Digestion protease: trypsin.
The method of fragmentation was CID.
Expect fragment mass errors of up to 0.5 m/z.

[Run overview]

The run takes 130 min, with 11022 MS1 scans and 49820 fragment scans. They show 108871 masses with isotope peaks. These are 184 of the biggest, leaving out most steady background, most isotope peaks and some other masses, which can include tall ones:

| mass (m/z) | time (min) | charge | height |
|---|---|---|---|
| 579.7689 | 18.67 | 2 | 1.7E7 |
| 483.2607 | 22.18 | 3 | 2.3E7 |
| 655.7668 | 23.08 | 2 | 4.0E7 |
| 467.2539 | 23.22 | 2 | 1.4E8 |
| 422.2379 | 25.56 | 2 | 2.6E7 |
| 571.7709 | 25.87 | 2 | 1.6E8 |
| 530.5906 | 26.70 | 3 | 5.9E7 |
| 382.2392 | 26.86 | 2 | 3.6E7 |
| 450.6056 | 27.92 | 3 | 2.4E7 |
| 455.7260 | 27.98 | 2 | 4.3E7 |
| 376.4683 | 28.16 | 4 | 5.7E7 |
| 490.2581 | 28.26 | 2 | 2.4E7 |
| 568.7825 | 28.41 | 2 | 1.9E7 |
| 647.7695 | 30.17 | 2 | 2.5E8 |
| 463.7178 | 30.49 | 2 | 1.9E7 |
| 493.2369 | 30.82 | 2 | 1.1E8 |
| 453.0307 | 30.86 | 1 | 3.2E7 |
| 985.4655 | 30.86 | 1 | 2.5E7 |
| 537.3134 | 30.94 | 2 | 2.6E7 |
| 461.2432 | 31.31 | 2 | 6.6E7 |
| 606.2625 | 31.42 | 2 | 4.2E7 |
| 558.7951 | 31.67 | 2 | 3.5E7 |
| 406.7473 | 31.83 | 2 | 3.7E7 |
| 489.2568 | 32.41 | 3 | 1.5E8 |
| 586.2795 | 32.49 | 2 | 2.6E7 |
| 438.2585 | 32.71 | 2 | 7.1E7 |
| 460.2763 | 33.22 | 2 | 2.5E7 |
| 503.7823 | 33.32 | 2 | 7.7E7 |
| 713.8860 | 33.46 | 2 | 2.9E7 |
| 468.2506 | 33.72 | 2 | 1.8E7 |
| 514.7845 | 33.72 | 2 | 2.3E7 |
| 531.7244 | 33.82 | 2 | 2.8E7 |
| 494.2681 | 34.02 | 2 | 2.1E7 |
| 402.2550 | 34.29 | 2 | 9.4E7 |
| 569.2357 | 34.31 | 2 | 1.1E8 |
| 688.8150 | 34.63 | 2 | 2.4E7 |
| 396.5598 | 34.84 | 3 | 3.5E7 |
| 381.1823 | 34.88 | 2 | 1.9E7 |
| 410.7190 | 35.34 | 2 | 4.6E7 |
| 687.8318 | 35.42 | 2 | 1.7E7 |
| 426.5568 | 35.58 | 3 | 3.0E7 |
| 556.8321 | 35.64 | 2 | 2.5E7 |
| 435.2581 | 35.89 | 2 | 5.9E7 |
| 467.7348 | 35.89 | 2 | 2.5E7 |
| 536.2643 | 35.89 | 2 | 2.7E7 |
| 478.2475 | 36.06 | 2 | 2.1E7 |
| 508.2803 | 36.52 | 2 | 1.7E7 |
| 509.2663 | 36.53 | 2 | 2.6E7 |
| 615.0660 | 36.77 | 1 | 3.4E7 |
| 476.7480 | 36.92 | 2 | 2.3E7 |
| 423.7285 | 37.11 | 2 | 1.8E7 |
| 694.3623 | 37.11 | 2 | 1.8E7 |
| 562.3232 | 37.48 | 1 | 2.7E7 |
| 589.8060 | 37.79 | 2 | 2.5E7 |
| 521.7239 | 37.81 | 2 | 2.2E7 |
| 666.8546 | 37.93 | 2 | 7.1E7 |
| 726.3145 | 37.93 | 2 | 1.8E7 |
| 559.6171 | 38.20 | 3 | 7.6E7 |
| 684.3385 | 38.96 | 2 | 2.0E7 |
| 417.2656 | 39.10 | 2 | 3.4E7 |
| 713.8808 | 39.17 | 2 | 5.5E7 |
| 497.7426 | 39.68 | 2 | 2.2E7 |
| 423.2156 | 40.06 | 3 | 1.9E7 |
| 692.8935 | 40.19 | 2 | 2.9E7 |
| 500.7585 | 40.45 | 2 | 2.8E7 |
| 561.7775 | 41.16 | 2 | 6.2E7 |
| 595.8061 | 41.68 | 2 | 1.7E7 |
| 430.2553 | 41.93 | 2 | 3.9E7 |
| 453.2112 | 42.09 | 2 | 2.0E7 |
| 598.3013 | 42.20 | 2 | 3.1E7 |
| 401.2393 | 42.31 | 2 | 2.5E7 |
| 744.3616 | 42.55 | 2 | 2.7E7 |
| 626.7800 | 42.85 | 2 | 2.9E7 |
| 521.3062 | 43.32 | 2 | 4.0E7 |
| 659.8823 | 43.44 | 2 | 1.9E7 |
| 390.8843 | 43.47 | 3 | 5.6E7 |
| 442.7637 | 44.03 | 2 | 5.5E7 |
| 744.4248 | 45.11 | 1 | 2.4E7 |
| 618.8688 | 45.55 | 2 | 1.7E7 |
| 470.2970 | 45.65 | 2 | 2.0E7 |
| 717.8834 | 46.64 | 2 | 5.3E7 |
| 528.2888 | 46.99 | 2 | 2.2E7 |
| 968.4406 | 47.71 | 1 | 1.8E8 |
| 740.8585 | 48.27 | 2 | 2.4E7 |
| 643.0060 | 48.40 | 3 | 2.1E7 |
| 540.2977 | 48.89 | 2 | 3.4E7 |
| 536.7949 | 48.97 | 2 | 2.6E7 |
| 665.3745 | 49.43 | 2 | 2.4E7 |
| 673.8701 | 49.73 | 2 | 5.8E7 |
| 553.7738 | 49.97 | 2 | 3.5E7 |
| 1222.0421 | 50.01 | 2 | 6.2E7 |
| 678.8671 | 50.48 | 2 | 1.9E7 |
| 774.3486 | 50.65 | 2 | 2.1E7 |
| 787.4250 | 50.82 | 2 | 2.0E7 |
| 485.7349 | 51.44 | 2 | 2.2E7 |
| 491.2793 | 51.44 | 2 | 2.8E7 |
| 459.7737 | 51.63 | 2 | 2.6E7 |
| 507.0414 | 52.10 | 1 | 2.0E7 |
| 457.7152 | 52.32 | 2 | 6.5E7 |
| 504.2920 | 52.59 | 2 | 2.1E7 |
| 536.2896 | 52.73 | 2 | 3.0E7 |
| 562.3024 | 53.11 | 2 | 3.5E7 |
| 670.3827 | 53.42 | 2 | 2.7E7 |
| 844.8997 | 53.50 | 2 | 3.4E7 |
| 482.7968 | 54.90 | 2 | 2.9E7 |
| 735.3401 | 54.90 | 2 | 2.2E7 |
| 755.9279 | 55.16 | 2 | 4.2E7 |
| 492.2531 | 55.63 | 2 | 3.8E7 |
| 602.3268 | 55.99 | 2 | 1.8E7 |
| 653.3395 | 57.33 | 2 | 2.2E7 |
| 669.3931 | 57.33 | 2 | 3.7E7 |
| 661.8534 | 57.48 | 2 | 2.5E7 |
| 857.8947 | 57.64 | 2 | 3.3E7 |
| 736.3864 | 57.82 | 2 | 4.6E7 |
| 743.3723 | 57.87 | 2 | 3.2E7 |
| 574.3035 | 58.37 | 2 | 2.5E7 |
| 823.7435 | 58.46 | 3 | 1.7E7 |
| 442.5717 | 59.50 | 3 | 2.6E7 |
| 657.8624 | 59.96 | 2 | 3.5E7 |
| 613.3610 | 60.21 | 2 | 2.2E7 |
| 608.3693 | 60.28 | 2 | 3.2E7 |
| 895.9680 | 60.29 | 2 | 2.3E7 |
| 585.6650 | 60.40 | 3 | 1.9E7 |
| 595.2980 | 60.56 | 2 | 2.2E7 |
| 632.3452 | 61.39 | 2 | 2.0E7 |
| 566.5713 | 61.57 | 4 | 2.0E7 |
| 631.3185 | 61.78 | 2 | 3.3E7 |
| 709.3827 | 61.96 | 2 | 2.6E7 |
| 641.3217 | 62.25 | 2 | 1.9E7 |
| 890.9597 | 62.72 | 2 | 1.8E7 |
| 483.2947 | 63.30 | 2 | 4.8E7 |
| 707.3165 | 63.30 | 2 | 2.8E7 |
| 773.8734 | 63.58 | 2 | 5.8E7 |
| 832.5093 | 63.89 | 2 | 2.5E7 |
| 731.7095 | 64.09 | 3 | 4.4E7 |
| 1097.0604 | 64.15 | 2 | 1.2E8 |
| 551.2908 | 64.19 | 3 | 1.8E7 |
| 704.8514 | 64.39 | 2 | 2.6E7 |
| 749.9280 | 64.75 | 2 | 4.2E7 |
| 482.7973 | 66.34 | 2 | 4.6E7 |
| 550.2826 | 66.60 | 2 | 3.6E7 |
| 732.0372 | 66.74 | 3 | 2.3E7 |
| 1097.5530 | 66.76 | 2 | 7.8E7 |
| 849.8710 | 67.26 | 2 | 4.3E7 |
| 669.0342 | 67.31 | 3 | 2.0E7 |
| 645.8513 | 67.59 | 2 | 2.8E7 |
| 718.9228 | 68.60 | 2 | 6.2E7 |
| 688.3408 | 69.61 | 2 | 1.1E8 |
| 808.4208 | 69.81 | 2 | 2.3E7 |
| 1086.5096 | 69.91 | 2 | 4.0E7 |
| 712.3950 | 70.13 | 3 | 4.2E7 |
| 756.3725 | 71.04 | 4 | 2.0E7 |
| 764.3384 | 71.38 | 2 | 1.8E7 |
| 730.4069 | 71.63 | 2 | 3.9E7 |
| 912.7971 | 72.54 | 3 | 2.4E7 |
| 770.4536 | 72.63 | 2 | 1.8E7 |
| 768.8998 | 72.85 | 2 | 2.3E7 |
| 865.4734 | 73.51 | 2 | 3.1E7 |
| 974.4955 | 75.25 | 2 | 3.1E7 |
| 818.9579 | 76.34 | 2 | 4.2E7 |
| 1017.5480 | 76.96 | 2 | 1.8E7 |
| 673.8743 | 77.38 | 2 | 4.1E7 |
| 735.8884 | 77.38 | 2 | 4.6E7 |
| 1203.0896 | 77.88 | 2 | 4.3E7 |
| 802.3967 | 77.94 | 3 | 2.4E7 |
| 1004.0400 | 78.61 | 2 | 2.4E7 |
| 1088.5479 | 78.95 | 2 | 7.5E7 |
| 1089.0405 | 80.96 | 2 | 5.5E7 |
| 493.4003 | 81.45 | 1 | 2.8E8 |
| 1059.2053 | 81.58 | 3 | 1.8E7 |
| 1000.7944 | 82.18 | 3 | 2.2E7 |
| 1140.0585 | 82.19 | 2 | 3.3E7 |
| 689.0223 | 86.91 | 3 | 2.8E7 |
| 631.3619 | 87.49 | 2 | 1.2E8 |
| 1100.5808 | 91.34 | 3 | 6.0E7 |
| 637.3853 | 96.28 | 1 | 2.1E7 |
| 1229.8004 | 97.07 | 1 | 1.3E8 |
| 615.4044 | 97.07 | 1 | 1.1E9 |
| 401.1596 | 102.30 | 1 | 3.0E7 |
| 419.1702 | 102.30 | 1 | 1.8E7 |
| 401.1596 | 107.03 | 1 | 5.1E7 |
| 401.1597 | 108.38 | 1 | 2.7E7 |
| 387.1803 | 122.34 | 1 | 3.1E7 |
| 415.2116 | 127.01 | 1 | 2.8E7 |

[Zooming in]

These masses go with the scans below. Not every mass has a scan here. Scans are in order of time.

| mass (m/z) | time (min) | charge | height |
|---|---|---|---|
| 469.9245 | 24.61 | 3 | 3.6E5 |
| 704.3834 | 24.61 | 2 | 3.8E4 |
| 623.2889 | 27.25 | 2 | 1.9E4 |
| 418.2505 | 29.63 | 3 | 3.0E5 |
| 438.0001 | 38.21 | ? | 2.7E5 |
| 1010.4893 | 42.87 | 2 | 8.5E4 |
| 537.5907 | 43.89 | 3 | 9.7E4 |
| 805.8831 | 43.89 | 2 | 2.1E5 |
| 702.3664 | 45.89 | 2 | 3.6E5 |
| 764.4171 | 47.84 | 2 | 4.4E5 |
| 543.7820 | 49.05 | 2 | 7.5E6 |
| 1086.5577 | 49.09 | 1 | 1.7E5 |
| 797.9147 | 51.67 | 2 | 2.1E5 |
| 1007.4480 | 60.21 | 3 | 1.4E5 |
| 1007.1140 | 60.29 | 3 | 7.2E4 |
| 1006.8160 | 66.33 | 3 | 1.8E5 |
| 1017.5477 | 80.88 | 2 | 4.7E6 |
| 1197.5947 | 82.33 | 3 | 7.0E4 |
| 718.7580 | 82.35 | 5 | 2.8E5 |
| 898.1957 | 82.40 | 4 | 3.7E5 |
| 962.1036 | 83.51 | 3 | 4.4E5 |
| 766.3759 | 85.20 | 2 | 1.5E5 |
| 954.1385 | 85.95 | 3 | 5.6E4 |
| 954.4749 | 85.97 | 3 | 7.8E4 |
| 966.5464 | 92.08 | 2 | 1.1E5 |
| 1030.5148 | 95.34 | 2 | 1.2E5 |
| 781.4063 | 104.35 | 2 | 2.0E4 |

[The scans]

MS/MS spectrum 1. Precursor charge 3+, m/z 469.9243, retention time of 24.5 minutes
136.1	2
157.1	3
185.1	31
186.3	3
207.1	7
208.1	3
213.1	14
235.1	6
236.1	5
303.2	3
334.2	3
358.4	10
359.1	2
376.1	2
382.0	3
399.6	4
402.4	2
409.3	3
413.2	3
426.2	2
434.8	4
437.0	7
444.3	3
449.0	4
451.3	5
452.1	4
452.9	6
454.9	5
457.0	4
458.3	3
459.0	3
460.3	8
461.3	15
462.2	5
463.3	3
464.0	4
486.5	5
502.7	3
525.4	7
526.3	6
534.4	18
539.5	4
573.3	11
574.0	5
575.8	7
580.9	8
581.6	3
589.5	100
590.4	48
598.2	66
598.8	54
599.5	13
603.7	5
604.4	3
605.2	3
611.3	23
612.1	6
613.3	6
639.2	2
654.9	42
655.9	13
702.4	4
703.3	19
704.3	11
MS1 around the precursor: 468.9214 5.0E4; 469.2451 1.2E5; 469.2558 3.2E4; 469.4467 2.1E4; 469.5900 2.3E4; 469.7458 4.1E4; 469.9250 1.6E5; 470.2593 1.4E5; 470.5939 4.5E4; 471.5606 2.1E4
Proposed peptides: {"VIQQHVENEIAK": "98%"}
Ions assigned: 185.1 a2, 213.1 b2, 460.3 y4, 461.3 y8-H2O(2+), 534.4 y9(2+), 598.2 y10(2+), 654.9 y11(2+), 703.3 y6, 704.3 y6 M+1

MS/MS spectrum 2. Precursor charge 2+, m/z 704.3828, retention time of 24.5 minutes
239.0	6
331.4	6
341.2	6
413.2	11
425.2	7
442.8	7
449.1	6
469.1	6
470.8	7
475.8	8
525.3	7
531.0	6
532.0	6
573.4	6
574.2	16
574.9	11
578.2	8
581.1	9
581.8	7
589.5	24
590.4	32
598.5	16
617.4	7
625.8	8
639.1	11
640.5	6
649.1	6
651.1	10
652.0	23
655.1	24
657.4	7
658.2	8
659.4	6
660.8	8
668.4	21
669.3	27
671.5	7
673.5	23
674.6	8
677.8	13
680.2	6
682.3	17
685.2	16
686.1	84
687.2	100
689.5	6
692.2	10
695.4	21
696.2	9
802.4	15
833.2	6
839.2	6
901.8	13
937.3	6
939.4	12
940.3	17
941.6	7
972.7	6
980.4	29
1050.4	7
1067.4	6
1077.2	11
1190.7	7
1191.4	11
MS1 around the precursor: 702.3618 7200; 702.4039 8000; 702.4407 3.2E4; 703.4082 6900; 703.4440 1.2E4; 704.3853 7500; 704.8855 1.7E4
Proposed peptides: {"VIQQHVENEIAK": "99%"}
Ions assigned: 341.2 b3, 469.1 b4, 574.2 y5, 578.2 a5, 598.5 y10(2+), 655.1 y11(2+), 685.2 y6-H2O, 686.1 y6-NH3, 687.2 b6-H2O, 695.4 parent-H2O(2+), 802.4 y7, 939.4 y8, 1050.4 y9-NH3, 1067.4 y9, 1077.2 b9, 1190.7 b10

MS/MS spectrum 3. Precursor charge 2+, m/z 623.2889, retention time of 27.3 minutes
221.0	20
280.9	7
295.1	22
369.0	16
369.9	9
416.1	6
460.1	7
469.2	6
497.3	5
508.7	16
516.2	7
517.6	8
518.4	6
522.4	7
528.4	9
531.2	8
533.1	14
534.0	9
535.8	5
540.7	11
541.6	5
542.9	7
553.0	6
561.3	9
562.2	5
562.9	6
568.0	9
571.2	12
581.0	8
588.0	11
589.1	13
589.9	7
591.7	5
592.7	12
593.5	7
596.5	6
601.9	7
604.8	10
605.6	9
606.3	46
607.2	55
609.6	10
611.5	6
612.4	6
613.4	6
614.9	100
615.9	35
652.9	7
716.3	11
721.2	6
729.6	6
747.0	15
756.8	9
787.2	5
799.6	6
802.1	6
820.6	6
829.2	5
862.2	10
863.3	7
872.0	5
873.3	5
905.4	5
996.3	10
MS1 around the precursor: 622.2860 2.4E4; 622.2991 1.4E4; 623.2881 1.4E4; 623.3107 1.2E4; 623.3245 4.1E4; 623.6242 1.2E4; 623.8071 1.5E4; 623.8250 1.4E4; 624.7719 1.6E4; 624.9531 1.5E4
Proposed peptides: not identified

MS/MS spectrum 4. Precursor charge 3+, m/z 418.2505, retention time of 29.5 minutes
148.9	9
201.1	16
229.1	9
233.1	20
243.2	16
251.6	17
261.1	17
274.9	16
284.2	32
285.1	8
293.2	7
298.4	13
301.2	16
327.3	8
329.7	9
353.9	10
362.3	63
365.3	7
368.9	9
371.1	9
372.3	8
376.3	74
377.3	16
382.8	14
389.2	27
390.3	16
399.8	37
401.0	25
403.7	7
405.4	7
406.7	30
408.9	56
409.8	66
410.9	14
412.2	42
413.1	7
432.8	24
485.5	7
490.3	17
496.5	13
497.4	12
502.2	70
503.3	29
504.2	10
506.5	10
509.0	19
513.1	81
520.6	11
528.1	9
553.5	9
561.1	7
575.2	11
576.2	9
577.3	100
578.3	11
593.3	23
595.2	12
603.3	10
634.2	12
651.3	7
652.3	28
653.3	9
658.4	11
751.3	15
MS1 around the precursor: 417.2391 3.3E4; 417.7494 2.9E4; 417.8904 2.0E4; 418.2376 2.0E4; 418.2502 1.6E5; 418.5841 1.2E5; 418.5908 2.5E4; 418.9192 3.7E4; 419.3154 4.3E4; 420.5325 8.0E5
Proposed peptides: {"VERPLGVLQNK": "99%"}
Ions assigned: 201.1 a2, 229.1 b2, 261.1 y2, 298.4 b5(2+), 301.2 y5(2+), 329.7 y6(2+), 371.1 y3-H2O, 376.3 b7(2+), 389.2 y3, 412.2 parent-H2O(3+), 432.8 b8(2+), 502.2 y4, 503.3 y4 M+1, 513.1 y9(2+), 577.3 y10(2+), 595.2 b5, 652.3 b6, 653.3 b6 M+1, 658.4 y6, 751.3 b7

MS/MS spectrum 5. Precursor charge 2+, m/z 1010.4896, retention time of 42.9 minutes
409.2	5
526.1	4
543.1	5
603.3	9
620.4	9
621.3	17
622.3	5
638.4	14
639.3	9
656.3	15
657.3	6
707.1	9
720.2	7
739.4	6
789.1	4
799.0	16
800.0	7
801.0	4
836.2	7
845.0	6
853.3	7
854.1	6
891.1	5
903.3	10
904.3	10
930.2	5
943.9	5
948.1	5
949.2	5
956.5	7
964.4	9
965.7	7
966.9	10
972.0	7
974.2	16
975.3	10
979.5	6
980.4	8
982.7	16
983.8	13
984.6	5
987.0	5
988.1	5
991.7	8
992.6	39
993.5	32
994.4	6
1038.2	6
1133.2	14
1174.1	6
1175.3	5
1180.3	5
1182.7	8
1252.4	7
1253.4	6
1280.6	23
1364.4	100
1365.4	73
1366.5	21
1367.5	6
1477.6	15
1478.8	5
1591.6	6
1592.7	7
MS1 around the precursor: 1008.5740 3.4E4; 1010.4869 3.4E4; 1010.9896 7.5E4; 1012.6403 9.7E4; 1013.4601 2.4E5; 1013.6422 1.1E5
Proposed peptides: {"LTTLNLPSSEQEGETSADK": "99%"}
Ions assigned: 526.1 b5-NH3, 543.1 b5, 638.4 b6-H2O, 656.3 b6, 657.3 b6 M+1, 707.1 y7, 739.4 y14(2+), 836.2 y8, 903.3 y17(2+), 964.4 y9, 1180.3 y11, 1364.4 y13, 1365.4 y13 M+1, 1477.6 y14, 1591.6 y15, 1592.7 y15 M+1

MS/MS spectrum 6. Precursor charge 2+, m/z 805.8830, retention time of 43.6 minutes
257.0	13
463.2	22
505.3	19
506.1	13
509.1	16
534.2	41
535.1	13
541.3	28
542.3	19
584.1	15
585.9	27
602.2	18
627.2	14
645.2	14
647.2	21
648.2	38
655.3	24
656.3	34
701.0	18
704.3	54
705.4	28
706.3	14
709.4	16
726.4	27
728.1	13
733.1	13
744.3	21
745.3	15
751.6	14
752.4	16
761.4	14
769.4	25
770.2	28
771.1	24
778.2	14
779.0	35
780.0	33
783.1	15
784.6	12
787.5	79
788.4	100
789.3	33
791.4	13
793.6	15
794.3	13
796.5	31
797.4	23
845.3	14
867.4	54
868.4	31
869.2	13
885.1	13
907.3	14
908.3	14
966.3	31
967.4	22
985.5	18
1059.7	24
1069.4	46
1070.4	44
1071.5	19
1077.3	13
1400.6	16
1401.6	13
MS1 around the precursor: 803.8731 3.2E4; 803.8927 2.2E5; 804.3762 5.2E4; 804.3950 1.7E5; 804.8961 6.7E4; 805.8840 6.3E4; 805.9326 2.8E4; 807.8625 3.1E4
Proposed peptides: {"ASGAGSDVVYGLAQC[+57.0215]R": "99%"}
Ions assigned: 463.2 y3, 534.2 y4, 535.1 y4 M+1, 627.2 b8-H2O, 645.2 b8, 647.2 y5, 704.3 y6, 705.4 y6 M+1, 726.4 b9-H2O, 744.3 b9, 796.5 parent-H2O(2+), 867.4 y7, 868.4 y7 M+1, 907.3 b10, 966.3 y8, 967.4 y8 M+1, 1077.3 b12

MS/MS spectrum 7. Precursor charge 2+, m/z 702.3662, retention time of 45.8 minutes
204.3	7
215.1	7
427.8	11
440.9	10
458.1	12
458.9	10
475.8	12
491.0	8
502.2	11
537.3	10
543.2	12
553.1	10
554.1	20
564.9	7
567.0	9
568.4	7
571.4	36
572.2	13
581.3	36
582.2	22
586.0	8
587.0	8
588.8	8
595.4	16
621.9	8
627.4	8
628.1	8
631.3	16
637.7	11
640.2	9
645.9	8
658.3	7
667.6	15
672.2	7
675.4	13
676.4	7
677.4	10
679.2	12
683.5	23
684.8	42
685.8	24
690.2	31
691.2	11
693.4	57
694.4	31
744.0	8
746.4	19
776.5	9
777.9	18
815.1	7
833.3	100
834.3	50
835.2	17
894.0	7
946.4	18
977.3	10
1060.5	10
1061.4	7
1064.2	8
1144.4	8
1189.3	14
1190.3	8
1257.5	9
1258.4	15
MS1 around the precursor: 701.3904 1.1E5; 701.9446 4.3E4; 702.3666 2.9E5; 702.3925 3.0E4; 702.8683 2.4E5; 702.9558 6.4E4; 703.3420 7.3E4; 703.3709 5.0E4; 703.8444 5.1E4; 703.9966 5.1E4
Proposed peptides: {"ITENLSDEELIK": "99%"}
Ions assigned: 215.1 b2, 458.1 b4, 502.2 y4, 543.2 a5, 553.1 b5-H2O, 554.1 b5-NH3, 571.4 b5, 572.2 b5 M+1, 595.4 y10(2+), 631.3 y5, 640.2 b6-H2O, 645.9 y11(2+), 658.3 b6, 693.4 parent-H2O(2+), 746.4 y6, 833.3 y7, 834.3 y7 M+1, 946.4 y8, 1060.5 y9, 1061.4 y9 M+1, 1144.4 b10, 1189.3 y10, 1190.3 y10 M+1, 1257.5 b11

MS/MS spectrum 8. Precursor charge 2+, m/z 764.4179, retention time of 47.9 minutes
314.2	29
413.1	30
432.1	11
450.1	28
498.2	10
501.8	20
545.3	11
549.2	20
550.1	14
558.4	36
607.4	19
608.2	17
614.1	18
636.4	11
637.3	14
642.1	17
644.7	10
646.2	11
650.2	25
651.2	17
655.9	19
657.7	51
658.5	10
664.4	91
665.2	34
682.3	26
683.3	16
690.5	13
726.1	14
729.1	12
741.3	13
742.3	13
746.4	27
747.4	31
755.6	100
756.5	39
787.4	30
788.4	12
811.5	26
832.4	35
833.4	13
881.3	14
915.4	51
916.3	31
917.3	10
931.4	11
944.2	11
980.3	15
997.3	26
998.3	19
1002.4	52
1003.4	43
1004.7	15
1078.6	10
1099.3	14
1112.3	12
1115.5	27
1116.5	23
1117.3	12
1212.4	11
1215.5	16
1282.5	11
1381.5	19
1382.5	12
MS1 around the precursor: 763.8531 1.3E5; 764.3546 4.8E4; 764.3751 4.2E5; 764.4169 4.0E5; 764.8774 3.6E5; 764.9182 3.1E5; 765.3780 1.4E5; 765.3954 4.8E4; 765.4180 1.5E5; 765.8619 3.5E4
Proposed peptides: {"DVVVLSGAHTVGFAR": "99%"}
Ions assigned: 314.2 b3, 413.1 b4, 432.1 y4-H2O, 450.1 y4, 498.2 a5, 501.8 y10(2+), 549.2 y5, 558.4 y11(2+), 650.2 y6, 657.7 y13(2+), 741.3 b8, 755.6 parent-H2O(2+), 787.4 y7, 788.4 y7 M+1, 915.4 y9, 916.3 y9 M+1, 1002.4 y10, 1078.6 b11, 1115.5 y11, 1116.5 y11 M+1, 1282.5 b13

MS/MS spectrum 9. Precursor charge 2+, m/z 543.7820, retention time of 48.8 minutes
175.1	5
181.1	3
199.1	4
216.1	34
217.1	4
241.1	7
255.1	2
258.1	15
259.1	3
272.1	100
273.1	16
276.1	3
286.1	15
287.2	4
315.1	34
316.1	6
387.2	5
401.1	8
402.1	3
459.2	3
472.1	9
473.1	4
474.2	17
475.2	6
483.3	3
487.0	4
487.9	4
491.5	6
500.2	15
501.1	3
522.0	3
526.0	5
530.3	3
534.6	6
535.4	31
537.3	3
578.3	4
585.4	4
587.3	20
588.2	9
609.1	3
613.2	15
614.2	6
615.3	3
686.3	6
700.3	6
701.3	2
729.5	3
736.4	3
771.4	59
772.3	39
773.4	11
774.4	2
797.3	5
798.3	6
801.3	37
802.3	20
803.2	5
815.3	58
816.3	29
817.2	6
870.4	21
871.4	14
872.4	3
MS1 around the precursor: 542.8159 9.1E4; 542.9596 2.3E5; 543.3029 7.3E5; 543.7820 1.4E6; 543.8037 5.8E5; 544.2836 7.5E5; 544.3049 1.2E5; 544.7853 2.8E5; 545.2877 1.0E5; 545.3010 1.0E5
Proposed peptides: {"WVDVLSDPR": "99%"}
Ions assigned: 175.1 y1, 255.1 y2-NH3, 258.1 a2, 272.1 y2, 286.1 b2, 387.2 y3, 401.1 b3, 474.2 y4, 475.2 y4 M+1, 500.2 b4, 501.1 b4 M+1, 587.3 y5, 588.2 y5 M+1, 613.2 b5, 614.2 b5 M+1, 686.3 y6, 700.3 b6, 701.3 b6 M+1, 797.3 b7-H2O, 801.3 y7, 802.3 y7 M+1, 815.3 b7, 816.3 b7 M+1

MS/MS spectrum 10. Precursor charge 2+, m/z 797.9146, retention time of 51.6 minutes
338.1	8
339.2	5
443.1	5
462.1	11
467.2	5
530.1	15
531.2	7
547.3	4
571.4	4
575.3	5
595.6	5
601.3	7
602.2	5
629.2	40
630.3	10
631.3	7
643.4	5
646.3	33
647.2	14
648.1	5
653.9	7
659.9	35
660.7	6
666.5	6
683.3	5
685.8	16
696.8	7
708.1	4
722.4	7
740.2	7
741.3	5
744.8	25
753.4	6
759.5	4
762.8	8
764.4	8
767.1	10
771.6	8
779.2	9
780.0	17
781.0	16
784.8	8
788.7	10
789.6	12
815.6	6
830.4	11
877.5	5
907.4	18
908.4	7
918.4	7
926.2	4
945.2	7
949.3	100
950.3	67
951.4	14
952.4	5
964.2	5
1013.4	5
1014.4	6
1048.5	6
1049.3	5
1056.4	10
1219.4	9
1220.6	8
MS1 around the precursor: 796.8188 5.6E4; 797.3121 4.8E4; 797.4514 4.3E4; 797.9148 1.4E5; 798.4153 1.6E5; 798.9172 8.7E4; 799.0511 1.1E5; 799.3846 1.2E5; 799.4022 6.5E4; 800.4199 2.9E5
Proposed peptides: {"IYVGNVPYNISAER": "99%"}
Ions assigned: 462.1 y4, 530.1 b5-NH3, 547.3 b5, 575.3 y5, 629.2 b6-NH3, 630.3 b6-NH3 M+1, 646.3 b6, 647.2 b6 M+1, 659.9 y12(2+), 788.7 parent-H2O(2+), 789.6 parent-NH3(2+), 949.3 y8, 950.3 y8 M+1, 1048.5 y9, 1049.3 y9 M+1

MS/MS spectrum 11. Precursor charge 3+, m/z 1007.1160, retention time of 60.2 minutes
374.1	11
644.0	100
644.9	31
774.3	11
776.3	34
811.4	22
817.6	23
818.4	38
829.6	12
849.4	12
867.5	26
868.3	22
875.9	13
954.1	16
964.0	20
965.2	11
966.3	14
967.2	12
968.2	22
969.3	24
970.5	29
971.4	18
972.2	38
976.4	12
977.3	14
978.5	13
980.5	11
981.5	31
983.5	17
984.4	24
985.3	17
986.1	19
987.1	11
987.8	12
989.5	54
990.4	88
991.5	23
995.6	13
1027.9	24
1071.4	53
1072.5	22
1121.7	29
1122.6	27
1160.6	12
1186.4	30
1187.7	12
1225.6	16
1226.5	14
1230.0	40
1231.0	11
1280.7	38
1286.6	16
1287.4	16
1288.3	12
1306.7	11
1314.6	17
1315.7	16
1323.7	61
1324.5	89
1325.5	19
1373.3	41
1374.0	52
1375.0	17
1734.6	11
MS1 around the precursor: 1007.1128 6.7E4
Proposed peptides: {"NC[+57.0215]VSTSETPSDLAHYAPPWNYNPEGGR": "90%"}
Ions assigned: 374.1 b3, 644.0 y11(2+), 774.3 y7-H2O, 829.6 y14(2+), 867.5 b16(2+), 969.3 y26(3+), 976.4 b9, 1071.4 y19(2+), 1121.7 y20(2+), 1160.6 b11-H2O, 1186.4 y21(2+), 1230.0 y22(2+), 1286.6 y11, 1287.4 y11 M+1, 1314.6 y24-H2O(2+), 1323.7 y24(2+), 1373.3 y25(2+)

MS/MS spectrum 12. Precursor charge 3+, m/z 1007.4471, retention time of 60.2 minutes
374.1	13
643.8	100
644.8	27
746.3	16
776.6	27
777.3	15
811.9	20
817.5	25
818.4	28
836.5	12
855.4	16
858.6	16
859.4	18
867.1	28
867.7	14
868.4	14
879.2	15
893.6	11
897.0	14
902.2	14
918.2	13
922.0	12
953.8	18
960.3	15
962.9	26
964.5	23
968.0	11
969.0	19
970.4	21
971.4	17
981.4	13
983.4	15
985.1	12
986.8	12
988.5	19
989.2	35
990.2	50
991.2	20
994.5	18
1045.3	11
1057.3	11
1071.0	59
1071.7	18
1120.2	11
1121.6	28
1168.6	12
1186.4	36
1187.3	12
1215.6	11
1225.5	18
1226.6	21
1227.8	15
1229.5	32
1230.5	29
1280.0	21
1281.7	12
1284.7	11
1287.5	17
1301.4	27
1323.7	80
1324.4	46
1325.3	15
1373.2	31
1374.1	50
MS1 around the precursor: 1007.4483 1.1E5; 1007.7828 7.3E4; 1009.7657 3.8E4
Proposed peptides: {"NC[+57.0215]VSTSETPSDLAHYAPPWNYNPEGGR with an M+1 precursor": "90%"}
Ions assigned: 374.1 b3, 643.8 y11(2+), 858.6 b16-H2O(2+), 867.7 b16(2+), 879.2 b8, 964.5 b18(2+), 1071.0 y19(2+), 1121.6 y20(2+), 1186.4 y21(2+), 1229.5 y22(2+), 1280.0 y23(2+), 1323.7 y24(2+), 1373.2 y25(2+)

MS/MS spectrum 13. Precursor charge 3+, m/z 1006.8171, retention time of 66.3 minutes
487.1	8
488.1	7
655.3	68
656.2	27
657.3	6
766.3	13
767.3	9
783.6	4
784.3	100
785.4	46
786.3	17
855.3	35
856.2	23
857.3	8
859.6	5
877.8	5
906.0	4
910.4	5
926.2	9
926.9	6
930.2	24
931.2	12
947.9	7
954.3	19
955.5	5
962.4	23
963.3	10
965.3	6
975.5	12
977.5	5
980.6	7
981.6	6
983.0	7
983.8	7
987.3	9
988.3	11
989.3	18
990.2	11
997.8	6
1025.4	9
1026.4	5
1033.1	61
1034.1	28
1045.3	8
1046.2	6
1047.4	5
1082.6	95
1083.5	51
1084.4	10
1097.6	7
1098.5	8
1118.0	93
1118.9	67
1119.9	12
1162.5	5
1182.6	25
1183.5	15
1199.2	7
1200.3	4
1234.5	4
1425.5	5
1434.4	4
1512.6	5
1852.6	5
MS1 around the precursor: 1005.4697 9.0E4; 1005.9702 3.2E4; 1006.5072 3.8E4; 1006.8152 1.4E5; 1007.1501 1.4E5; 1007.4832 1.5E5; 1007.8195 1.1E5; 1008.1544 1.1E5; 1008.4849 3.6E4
Proposed peptides: {"AVVDDDEWGPDPEAGGAAVAAAVAEPAPTAAK": "90%"}
Ions assigned: 487.1 y5, 655.3 y7, 656.2 y7 M+1, 766.3 y8-H2O, 767.3 y8-H2O M+1, 784.3 y8, 785.4 y8 M+1, 855.3 y9, 856.2 y9 M+1, 910.4 y21(2+), 926.2 b19(2+), 930.2 b8, 931.2 b8 M+1, 954.3 y10, 955.5 y10 M+1, 987.3 b9, 988.3 b21-H2O(2+), 1025.4 y11, 1026.4 y11 M+1, 1033.1 b22(2+), 1082.6 b23(2+), 1118.0 b24(2+), 1182.6 b25(2+), 1199.2 b11, 1200.3 b11 M+1, 1425.5 b13

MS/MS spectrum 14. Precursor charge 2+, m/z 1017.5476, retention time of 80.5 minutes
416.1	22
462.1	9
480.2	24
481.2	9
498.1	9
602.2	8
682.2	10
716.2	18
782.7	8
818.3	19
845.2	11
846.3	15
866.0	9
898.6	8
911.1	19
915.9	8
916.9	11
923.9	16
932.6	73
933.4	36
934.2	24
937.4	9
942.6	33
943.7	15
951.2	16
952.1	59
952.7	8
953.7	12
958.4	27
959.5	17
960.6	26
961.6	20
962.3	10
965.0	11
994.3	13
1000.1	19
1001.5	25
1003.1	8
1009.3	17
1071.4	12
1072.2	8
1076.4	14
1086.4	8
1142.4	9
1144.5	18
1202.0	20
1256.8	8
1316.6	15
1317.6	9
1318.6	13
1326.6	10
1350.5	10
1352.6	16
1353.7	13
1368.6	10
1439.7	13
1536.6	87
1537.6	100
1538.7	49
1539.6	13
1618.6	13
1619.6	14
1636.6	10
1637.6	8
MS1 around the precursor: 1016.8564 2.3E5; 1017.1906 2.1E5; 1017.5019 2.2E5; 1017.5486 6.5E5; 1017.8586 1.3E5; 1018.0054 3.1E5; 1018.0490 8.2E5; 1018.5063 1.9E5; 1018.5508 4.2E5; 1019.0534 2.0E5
Proposed peptides: {"IGPTEPSPLAILENAN[+0.9840]GLAR": "95%"}
Ions assigned: 416.1 y4, 480.2 b5-H2O, 481.2 b5-H2O M+1, 498.1 b5, 602.2 y6, 682.2 b7, 716.2 y7, 845.2 y8, 932.6 y18(2+), 952.1 y19-H2O(2+), 958.4 y9, 959.5 y9 M+1, 1071.4 y10, 1076.4 b11, 1142.4 y11, 1318.6 b13, 1352.6 y13, 1353.7 y13 M+1, 1439.7 y14, 1536.6 y15, 1537.6 y15 M+1, 1618.6 b16, 1619.6 b16 M+1

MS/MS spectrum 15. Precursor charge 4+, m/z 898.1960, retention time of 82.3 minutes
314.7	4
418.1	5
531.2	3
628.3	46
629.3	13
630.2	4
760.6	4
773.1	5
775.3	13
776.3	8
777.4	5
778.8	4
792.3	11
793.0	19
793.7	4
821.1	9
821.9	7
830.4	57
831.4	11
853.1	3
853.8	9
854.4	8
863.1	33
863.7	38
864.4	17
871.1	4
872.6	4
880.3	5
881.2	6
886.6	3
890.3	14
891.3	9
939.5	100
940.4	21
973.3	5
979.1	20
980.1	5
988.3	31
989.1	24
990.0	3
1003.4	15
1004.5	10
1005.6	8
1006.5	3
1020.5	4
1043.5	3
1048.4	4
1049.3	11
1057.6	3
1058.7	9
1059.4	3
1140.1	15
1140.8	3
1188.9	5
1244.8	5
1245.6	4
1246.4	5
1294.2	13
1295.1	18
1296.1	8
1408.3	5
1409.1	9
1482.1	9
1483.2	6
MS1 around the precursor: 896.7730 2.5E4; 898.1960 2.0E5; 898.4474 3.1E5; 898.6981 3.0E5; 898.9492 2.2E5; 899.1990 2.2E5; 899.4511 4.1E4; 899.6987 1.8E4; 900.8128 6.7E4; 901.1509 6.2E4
Proposed peptides: {"FGEIGAVMVENEHHQEMHLADIVLDFPLGSVR": "90%"}
Ions assigned: 314.7 y6(2+), 418.1 y4, 531.2 y5, 628.3 y6, 629.3 y6 M+1, 775.3 y7, 776.3 y7 M+1, 792.3 b21(3+), 830.4 b22(3+), 853.1 y22(3+), 863.1 b23(3+), 890.3 y8, 891.3 y8 M+1, 939.5 b25(3+), 988.3 b26(3+), 1003.4 y9, 1004.5 y9 M+1, 1244.8 b22(2+), 1294.2 b23(2+), 1408.3 b25(2+), 1482.1 b26(2+)

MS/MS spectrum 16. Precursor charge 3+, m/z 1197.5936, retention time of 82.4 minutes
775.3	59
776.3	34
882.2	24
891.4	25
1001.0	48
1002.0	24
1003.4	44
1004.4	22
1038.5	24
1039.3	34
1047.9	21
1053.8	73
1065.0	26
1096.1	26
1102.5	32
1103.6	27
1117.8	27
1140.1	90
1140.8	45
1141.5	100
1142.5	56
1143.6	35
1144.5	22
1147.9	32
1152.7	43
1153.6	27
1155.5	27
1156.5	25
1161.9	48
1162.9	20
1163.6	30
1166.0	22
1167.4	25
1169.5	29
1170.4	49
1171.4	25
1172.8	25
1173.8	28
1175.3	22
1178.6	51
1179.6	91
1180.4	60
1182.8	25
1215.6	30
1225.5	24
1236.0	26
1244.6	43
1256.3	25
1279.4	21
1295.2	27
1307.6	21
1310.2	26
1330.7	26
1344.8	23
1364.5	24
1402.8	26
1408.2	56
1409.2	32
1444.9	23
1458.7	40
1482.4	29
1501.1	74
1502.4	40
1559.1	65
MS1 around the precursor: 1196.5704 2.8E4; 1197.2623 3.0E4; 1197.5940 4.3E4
Proposed peptides: {"FGEIGAVMVENEHHQEMHLADIVLDFPLGSVR with an M+1 precursor": "90%"}
Ions assigned: 775.3 y7, 776.3 y7 M+1, 1003.4 y9, 1004.4 y9 M+1, 1038.5 b18(2+), 1102.5 y10, 1103.6 y10 M+1, 1215.6 y11, 1244.6 b22(2+), 1279.4 y22(2+), 1330.7 y12, 1408.2 b25(2+), 1458.7 y25(2+)

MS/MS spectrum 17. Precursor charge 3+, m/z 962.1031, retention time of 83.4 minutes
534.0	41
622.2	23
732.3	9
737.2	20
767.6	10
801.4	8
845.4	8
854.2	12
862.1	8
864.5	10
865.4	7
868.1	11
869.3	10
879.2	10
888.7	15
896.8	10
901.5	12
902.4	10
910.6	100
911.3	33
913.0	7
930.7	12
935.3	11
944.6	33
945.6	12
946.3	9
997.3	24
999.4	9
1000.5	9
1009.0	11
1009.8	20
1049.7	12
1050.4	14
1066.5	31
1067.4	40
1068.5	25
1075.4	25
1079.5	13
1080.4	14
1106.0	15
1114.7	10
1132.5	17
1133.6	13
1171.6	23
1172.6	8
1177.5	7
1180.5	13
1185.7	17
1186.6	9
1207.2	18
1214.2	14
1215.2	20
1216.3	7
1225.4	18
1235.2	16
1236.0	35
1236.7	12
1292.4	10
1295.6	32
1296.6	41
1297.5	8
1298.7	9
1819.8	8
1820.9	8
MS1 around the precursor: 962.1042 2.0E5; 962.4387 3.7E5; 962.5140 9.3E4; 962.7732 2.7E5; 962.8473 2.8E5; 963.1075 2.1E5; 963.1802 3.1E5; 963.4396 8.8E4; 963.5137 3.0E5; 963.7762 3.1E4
Proposed peptides: {"FFYGPDTYFGHEVTLLEMDGQFDR": "90%"}
Ions assigned: 622.2 y5, 737.2 y6, 845.4 y14(2+), 868.1 y7, 913.0 y23(3+), 935.3 b16-H2O(2+), 944.6 b16(2+), 997.3 y8, 1009.0 b17(2+), 1079.5 y18(2+), 1132.5 b19(2+), 1177.5 b10-H2O, 1185.7 y20(2+), 1214.2 y21(2+), 1295.6 y22(2+)

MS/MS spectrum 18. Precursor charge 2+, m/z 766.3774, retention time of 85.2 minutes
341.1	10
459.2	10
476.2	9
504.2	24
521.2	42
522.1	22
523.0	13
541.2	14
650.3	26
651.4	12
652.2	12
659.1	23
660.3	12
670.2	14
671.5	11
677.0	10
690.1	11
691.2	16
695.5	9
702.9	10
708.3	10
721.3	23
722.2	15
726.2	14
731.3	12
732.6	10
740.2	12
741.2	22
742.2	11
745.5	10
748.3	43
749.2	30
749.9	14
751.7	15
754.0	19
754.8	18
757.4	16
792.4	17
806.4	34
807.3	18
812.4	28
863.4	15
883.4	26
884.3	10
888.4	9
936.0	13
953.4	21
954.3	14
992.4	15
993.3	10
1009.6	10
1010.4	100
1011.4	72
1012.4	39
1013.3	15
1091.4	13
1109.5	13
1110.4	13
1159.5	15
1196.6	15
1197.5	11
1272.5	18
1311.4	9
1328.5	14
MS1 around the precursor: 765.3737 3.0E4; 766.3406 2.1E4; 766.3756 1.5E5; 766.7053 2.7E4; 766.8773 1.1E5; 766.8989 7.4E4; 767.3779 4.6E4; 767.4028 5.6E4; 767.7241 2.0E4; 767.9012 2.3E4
Proposed peptides: {"N[+0.9840]GYSVGFFNDLLGK": "95%"}
Ions assigned: 504.2 b5-H2O, 522.1 b5, 708.3 b7-H2O, 726.2 b7, 757.4 parent-H2O(2+), 806.4 y7, 807.3 y7 M+1, 953.4 y8, 954.3 y8 M+1, 992.4 y9-H2O, 993.3 y9-H2O M+1, 1010.4 y9, 1011.4 y9 M+1, 1109.5 y10, 1196.6 y11, 1328.5 b12

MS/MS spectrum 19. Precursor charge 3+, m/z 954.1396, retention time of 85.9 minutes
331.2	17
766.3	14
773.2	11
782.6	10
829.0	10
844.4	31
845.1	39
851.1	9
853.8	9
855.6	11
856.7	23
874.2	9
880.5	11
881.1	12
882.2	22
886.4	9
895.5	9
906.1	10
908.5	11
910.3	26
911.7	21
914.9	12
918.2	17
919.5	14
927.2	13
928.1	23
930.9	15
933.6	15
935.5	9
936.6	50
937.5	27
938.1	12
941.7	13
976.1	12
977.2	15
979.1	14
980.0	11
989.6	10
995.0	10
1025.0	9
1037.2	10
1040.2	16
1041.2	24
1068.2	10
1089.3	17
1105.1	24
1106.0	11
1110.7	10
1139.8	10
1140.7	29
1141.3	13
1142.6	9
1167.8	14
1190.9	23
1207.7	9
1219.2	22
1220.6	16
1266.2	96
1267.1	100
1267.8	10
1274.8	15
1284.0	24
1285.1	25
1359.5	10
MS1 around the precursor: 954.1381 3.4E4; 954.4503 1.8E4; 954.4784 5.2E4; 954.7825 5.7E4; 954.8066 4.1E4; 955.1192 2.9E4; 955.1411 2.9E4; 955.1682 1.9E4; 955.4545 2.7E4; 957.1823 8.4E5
Proposed peptides: {"FFEGTAEQMYQSLC[+57.0215]VTLGSLPKPTR": "90%"}
Ions assigned: 829.0 y15(2+), 855.6 y8, 910.3 b8, 938.1 b16-H2O(2+), 976.1 y17(2+), 1040.2 y18(2+), 1190.9 y21(2+), 1219.2 y22(2+), 1284.0 y23(2+) or b23-H2O(2+)

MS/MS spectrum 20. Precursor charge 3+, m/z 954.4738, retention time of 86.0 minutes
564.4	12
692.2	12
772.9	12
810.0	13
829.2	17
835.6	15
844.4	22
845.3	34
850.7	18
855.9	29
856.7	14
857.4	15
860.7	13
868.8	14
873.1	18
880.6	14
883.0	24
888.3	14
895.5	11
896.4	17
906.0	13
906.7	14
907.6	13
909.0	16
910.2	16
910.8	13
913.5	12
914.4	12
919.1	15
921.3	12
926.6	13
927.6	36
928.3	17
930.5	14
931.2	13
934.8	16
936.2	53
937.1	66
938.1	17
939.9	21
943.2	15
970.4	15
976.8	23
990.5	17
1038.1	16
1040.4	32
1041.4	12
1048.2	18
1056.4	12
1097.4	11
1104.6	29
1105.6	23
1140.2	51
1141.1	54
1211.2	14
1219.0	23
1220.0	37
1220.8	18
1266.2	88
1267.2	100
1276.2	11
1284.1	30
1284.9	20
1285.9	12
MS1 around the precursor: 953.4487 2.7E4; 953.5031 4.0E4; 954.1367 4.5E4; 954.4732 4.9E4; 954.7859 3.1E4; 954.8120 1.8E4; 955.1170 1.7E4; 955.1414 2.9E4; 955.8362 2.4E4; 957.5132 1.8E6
Proposed peptides: {"FFEGTAEQMYQSLC[+57.0215]VTLGSLPKPTR with an M+1 precursor": "75%", "other": "25%"}
Ions assigned: 829.2 y15(2+), 896.4 b15(2+), 910.8 y16(2+), 1040.4 y18(2+), 1104.6 y19(2+), 1140.2 y20(2+), 1284.1 y23(2+) or b23-H2O(2+)

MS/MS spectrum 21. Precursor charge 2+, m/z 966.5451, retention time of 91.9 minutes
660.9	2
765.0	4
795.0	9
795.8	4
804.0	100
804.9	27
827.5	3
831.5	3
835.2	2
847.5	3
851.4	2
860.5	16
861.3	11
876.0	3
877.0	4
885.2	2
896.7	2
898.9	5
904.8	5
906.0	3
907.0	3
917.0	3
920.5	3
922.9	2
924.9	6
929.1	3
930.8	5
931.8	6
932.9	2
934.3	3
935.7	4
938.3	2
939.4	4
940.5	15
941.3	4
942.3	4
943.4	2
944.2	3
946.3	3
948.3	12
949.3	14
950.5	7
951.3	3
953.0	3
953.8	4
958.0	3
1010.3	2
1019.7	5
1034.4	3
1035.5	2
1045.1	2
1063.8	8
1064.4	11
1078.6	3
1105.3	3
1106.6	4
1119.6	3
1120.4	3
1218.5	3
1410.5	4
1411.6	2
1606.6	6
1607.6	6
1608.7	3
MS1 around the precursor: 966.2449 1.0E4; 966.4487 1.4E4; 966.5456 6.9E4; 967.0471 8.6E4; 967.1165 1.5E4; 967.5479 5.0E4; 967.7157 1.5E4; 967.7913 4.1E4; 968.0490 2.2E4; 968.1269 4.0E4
Proposed peptides: {"LVIPVGTFFQDLQVIDK": "90%"}
Ions assigned: 795.0 y14-H2O(2+), 804.0 y14(2+), 827.5 b8, 860.5 y15(2+), 940.5 y8-H2O

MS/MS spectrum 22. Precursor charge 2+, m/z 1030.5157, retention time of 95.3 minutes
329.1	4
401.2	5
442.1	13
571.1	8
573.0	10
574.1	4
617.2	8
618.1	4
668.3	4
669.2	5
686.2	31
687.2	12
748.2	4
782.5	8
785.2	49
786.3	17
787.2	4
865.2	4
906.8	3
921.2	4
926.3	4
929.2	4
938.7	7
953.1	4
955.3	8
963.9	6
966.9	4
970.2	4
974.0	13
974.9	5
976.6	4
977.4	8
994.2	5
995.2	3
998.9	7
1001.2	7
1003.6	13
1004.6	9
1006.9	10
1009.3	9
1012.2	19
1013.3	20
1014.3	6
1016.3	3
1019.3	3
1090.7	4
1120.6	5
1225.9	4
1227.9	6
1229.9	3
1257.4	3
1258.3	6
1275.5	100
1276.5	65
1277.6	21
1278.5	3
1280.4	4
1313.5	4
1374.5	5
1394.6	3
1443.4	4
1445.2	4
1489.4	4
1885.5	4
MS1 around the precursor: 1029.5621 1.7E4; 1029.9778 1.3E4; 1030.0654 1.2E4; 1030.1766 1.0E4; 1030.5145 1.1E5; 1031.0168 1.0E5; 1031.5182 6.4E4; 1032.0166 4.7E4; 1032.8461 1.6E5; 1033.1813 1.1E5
Proposed peptides: {"[+42.0106]-ATNLEDVPTTDLMSELLR": "99%"}
Ions assigned: 329.1 b3, 401.2 y3, 442.1 b4, 571.1 b5, 617.2 y5, 618.1 y5 M+1, 668.3 b6-H2O, 669.2 b6-NH3, 686.2 b6, 687.2 b6 M+1, 748.2 y6, 785.2 b7, 786.3 b7 M+1, 865.2 b8-NH3, 955.3 a9, 974.0 y17(2+), 1257.4 y11-H2O, 1275.5 y11, 1276.5 y11 M+1, 1374.5 y12, 1443.4 b13

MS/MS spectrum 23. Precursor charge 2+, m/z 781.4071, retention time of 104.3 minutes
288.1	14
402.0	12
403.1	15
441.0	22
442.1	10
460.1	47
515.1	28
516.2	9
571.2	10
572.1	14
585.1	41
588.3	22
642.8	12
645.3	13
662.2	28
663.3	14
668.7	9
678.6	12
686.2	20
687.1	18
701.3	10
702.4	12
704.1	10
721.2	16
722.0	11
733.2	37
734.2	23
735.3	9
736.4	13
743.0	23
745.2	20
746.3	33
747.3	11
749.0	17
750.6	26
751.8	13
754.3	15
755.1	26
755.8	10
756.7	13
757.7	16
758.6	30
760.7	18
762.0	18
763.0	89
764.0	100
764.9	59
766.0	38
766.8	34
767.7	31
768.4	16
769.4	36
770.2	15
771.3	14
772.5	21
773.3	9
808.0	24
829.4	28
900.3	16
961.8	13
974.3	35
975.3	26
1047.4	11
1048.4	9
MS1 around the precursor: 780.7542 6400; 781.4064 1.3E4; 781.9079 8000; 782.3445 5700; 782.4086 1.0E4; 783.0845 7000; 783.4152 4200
Proposed peptides: {"[+42.0106]-MDILFAQIQGDLR": "99%"}
Ions assigned: 288.1 y2, 402.0 b3, 403.1 y3, 460.1 y4, 515.1 b4, 516.2 b4 M+1, 571.2 y5-NH3, 588.3 y5, 662.2 b5, 663.3 b5 M+1, 701.3 y6, 733.2 b6, 734.2 b6 M+1, 772.5 parent-H2O(2+), 829.4 y7, 900.3 y8, 974.3 b8, 975.3 b8 M+1, 1047.4 y9, 1048.4 y9 M+1

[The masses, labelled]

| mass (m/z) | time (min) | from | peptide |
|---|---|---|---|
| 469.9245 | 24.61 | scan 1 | VIQQHVENEIAK |
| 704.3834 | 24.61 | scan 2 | VIQQHVENEIAK |
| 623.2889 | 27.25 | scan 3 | no label |
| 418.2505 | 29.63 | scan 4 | VERPLGVLQNK |
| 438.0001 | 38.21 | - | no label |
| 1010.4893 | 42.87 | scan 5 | LTTLNLPSSEQEGETSADK |
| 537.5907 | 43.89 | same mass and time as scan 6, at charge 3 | ASGAGSDVVYGLAQC[+57.0215]R |
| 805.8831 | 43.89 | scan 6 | ASGAGSDVVYGLAQC[+57.0215]R |
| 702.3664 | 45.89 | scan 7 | ITENLSDEELIK |
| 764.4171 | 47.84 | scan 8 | DVVVLSGAHTVGFAR |
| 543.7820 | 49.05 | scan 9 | WVDVLSDPR |
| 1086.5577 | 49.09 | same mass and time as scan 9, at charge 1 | WVDVLSDPR |
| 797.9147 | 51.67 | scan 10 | IYVGNVPYNISAER |
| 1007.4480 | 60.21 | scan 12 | NC[+57.0215]VSTSETPSDLAHYAPPWNYNPEGGR with an M+1 precursor |
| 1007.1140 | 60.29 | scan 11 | NC[+57.0215]VSTSETPSDLAHYAPPWNYNPEGGR |
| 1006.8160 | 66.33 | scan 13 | AVVDDDEWGPDPEAGGAAVAAAVAEPAPTAAK |
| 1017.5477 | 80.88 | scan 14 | IGPTEPSPLAILENAN[+0.9840]GLAR |
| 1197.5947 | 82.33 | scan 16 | FGEIGAVMVENEHHQEMHLADIVLDFPLGSVR with an M+1 precursor |
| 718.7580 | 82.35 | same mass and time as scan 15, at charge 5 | FGEIGAVMVENEHHQEMHLADIVLDFPLGSVR |
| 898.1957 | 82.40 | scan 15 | FGEIGAVMVENEHHQEMHLADIVLDFPLGSVR |
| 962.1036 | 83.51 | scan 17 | FFYGPDTYFGHEVTLLEMDGQFDR |
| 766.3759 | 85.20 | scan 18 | N[+0.9840]GYSVGFFNDLLGK |
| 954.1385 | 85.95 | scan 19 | FFEGTAEQMYQSLC[+57.0215]VTLGSLPKPTR |
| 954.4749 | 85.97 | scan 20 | FFEGTAEQMYQSLC[+57.0215]VTLGSLPKPTR with an M+1 precursor (uncertain) |
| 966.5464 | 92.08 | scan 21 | LVIPVGTFFQDLQVIDK |
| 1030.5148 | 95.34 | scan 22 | [+42.0106]-ATNLEDVPTTDLMSELLR |
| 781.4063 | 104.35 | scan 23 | [+42.0106]-MDILFAQIQGDLR |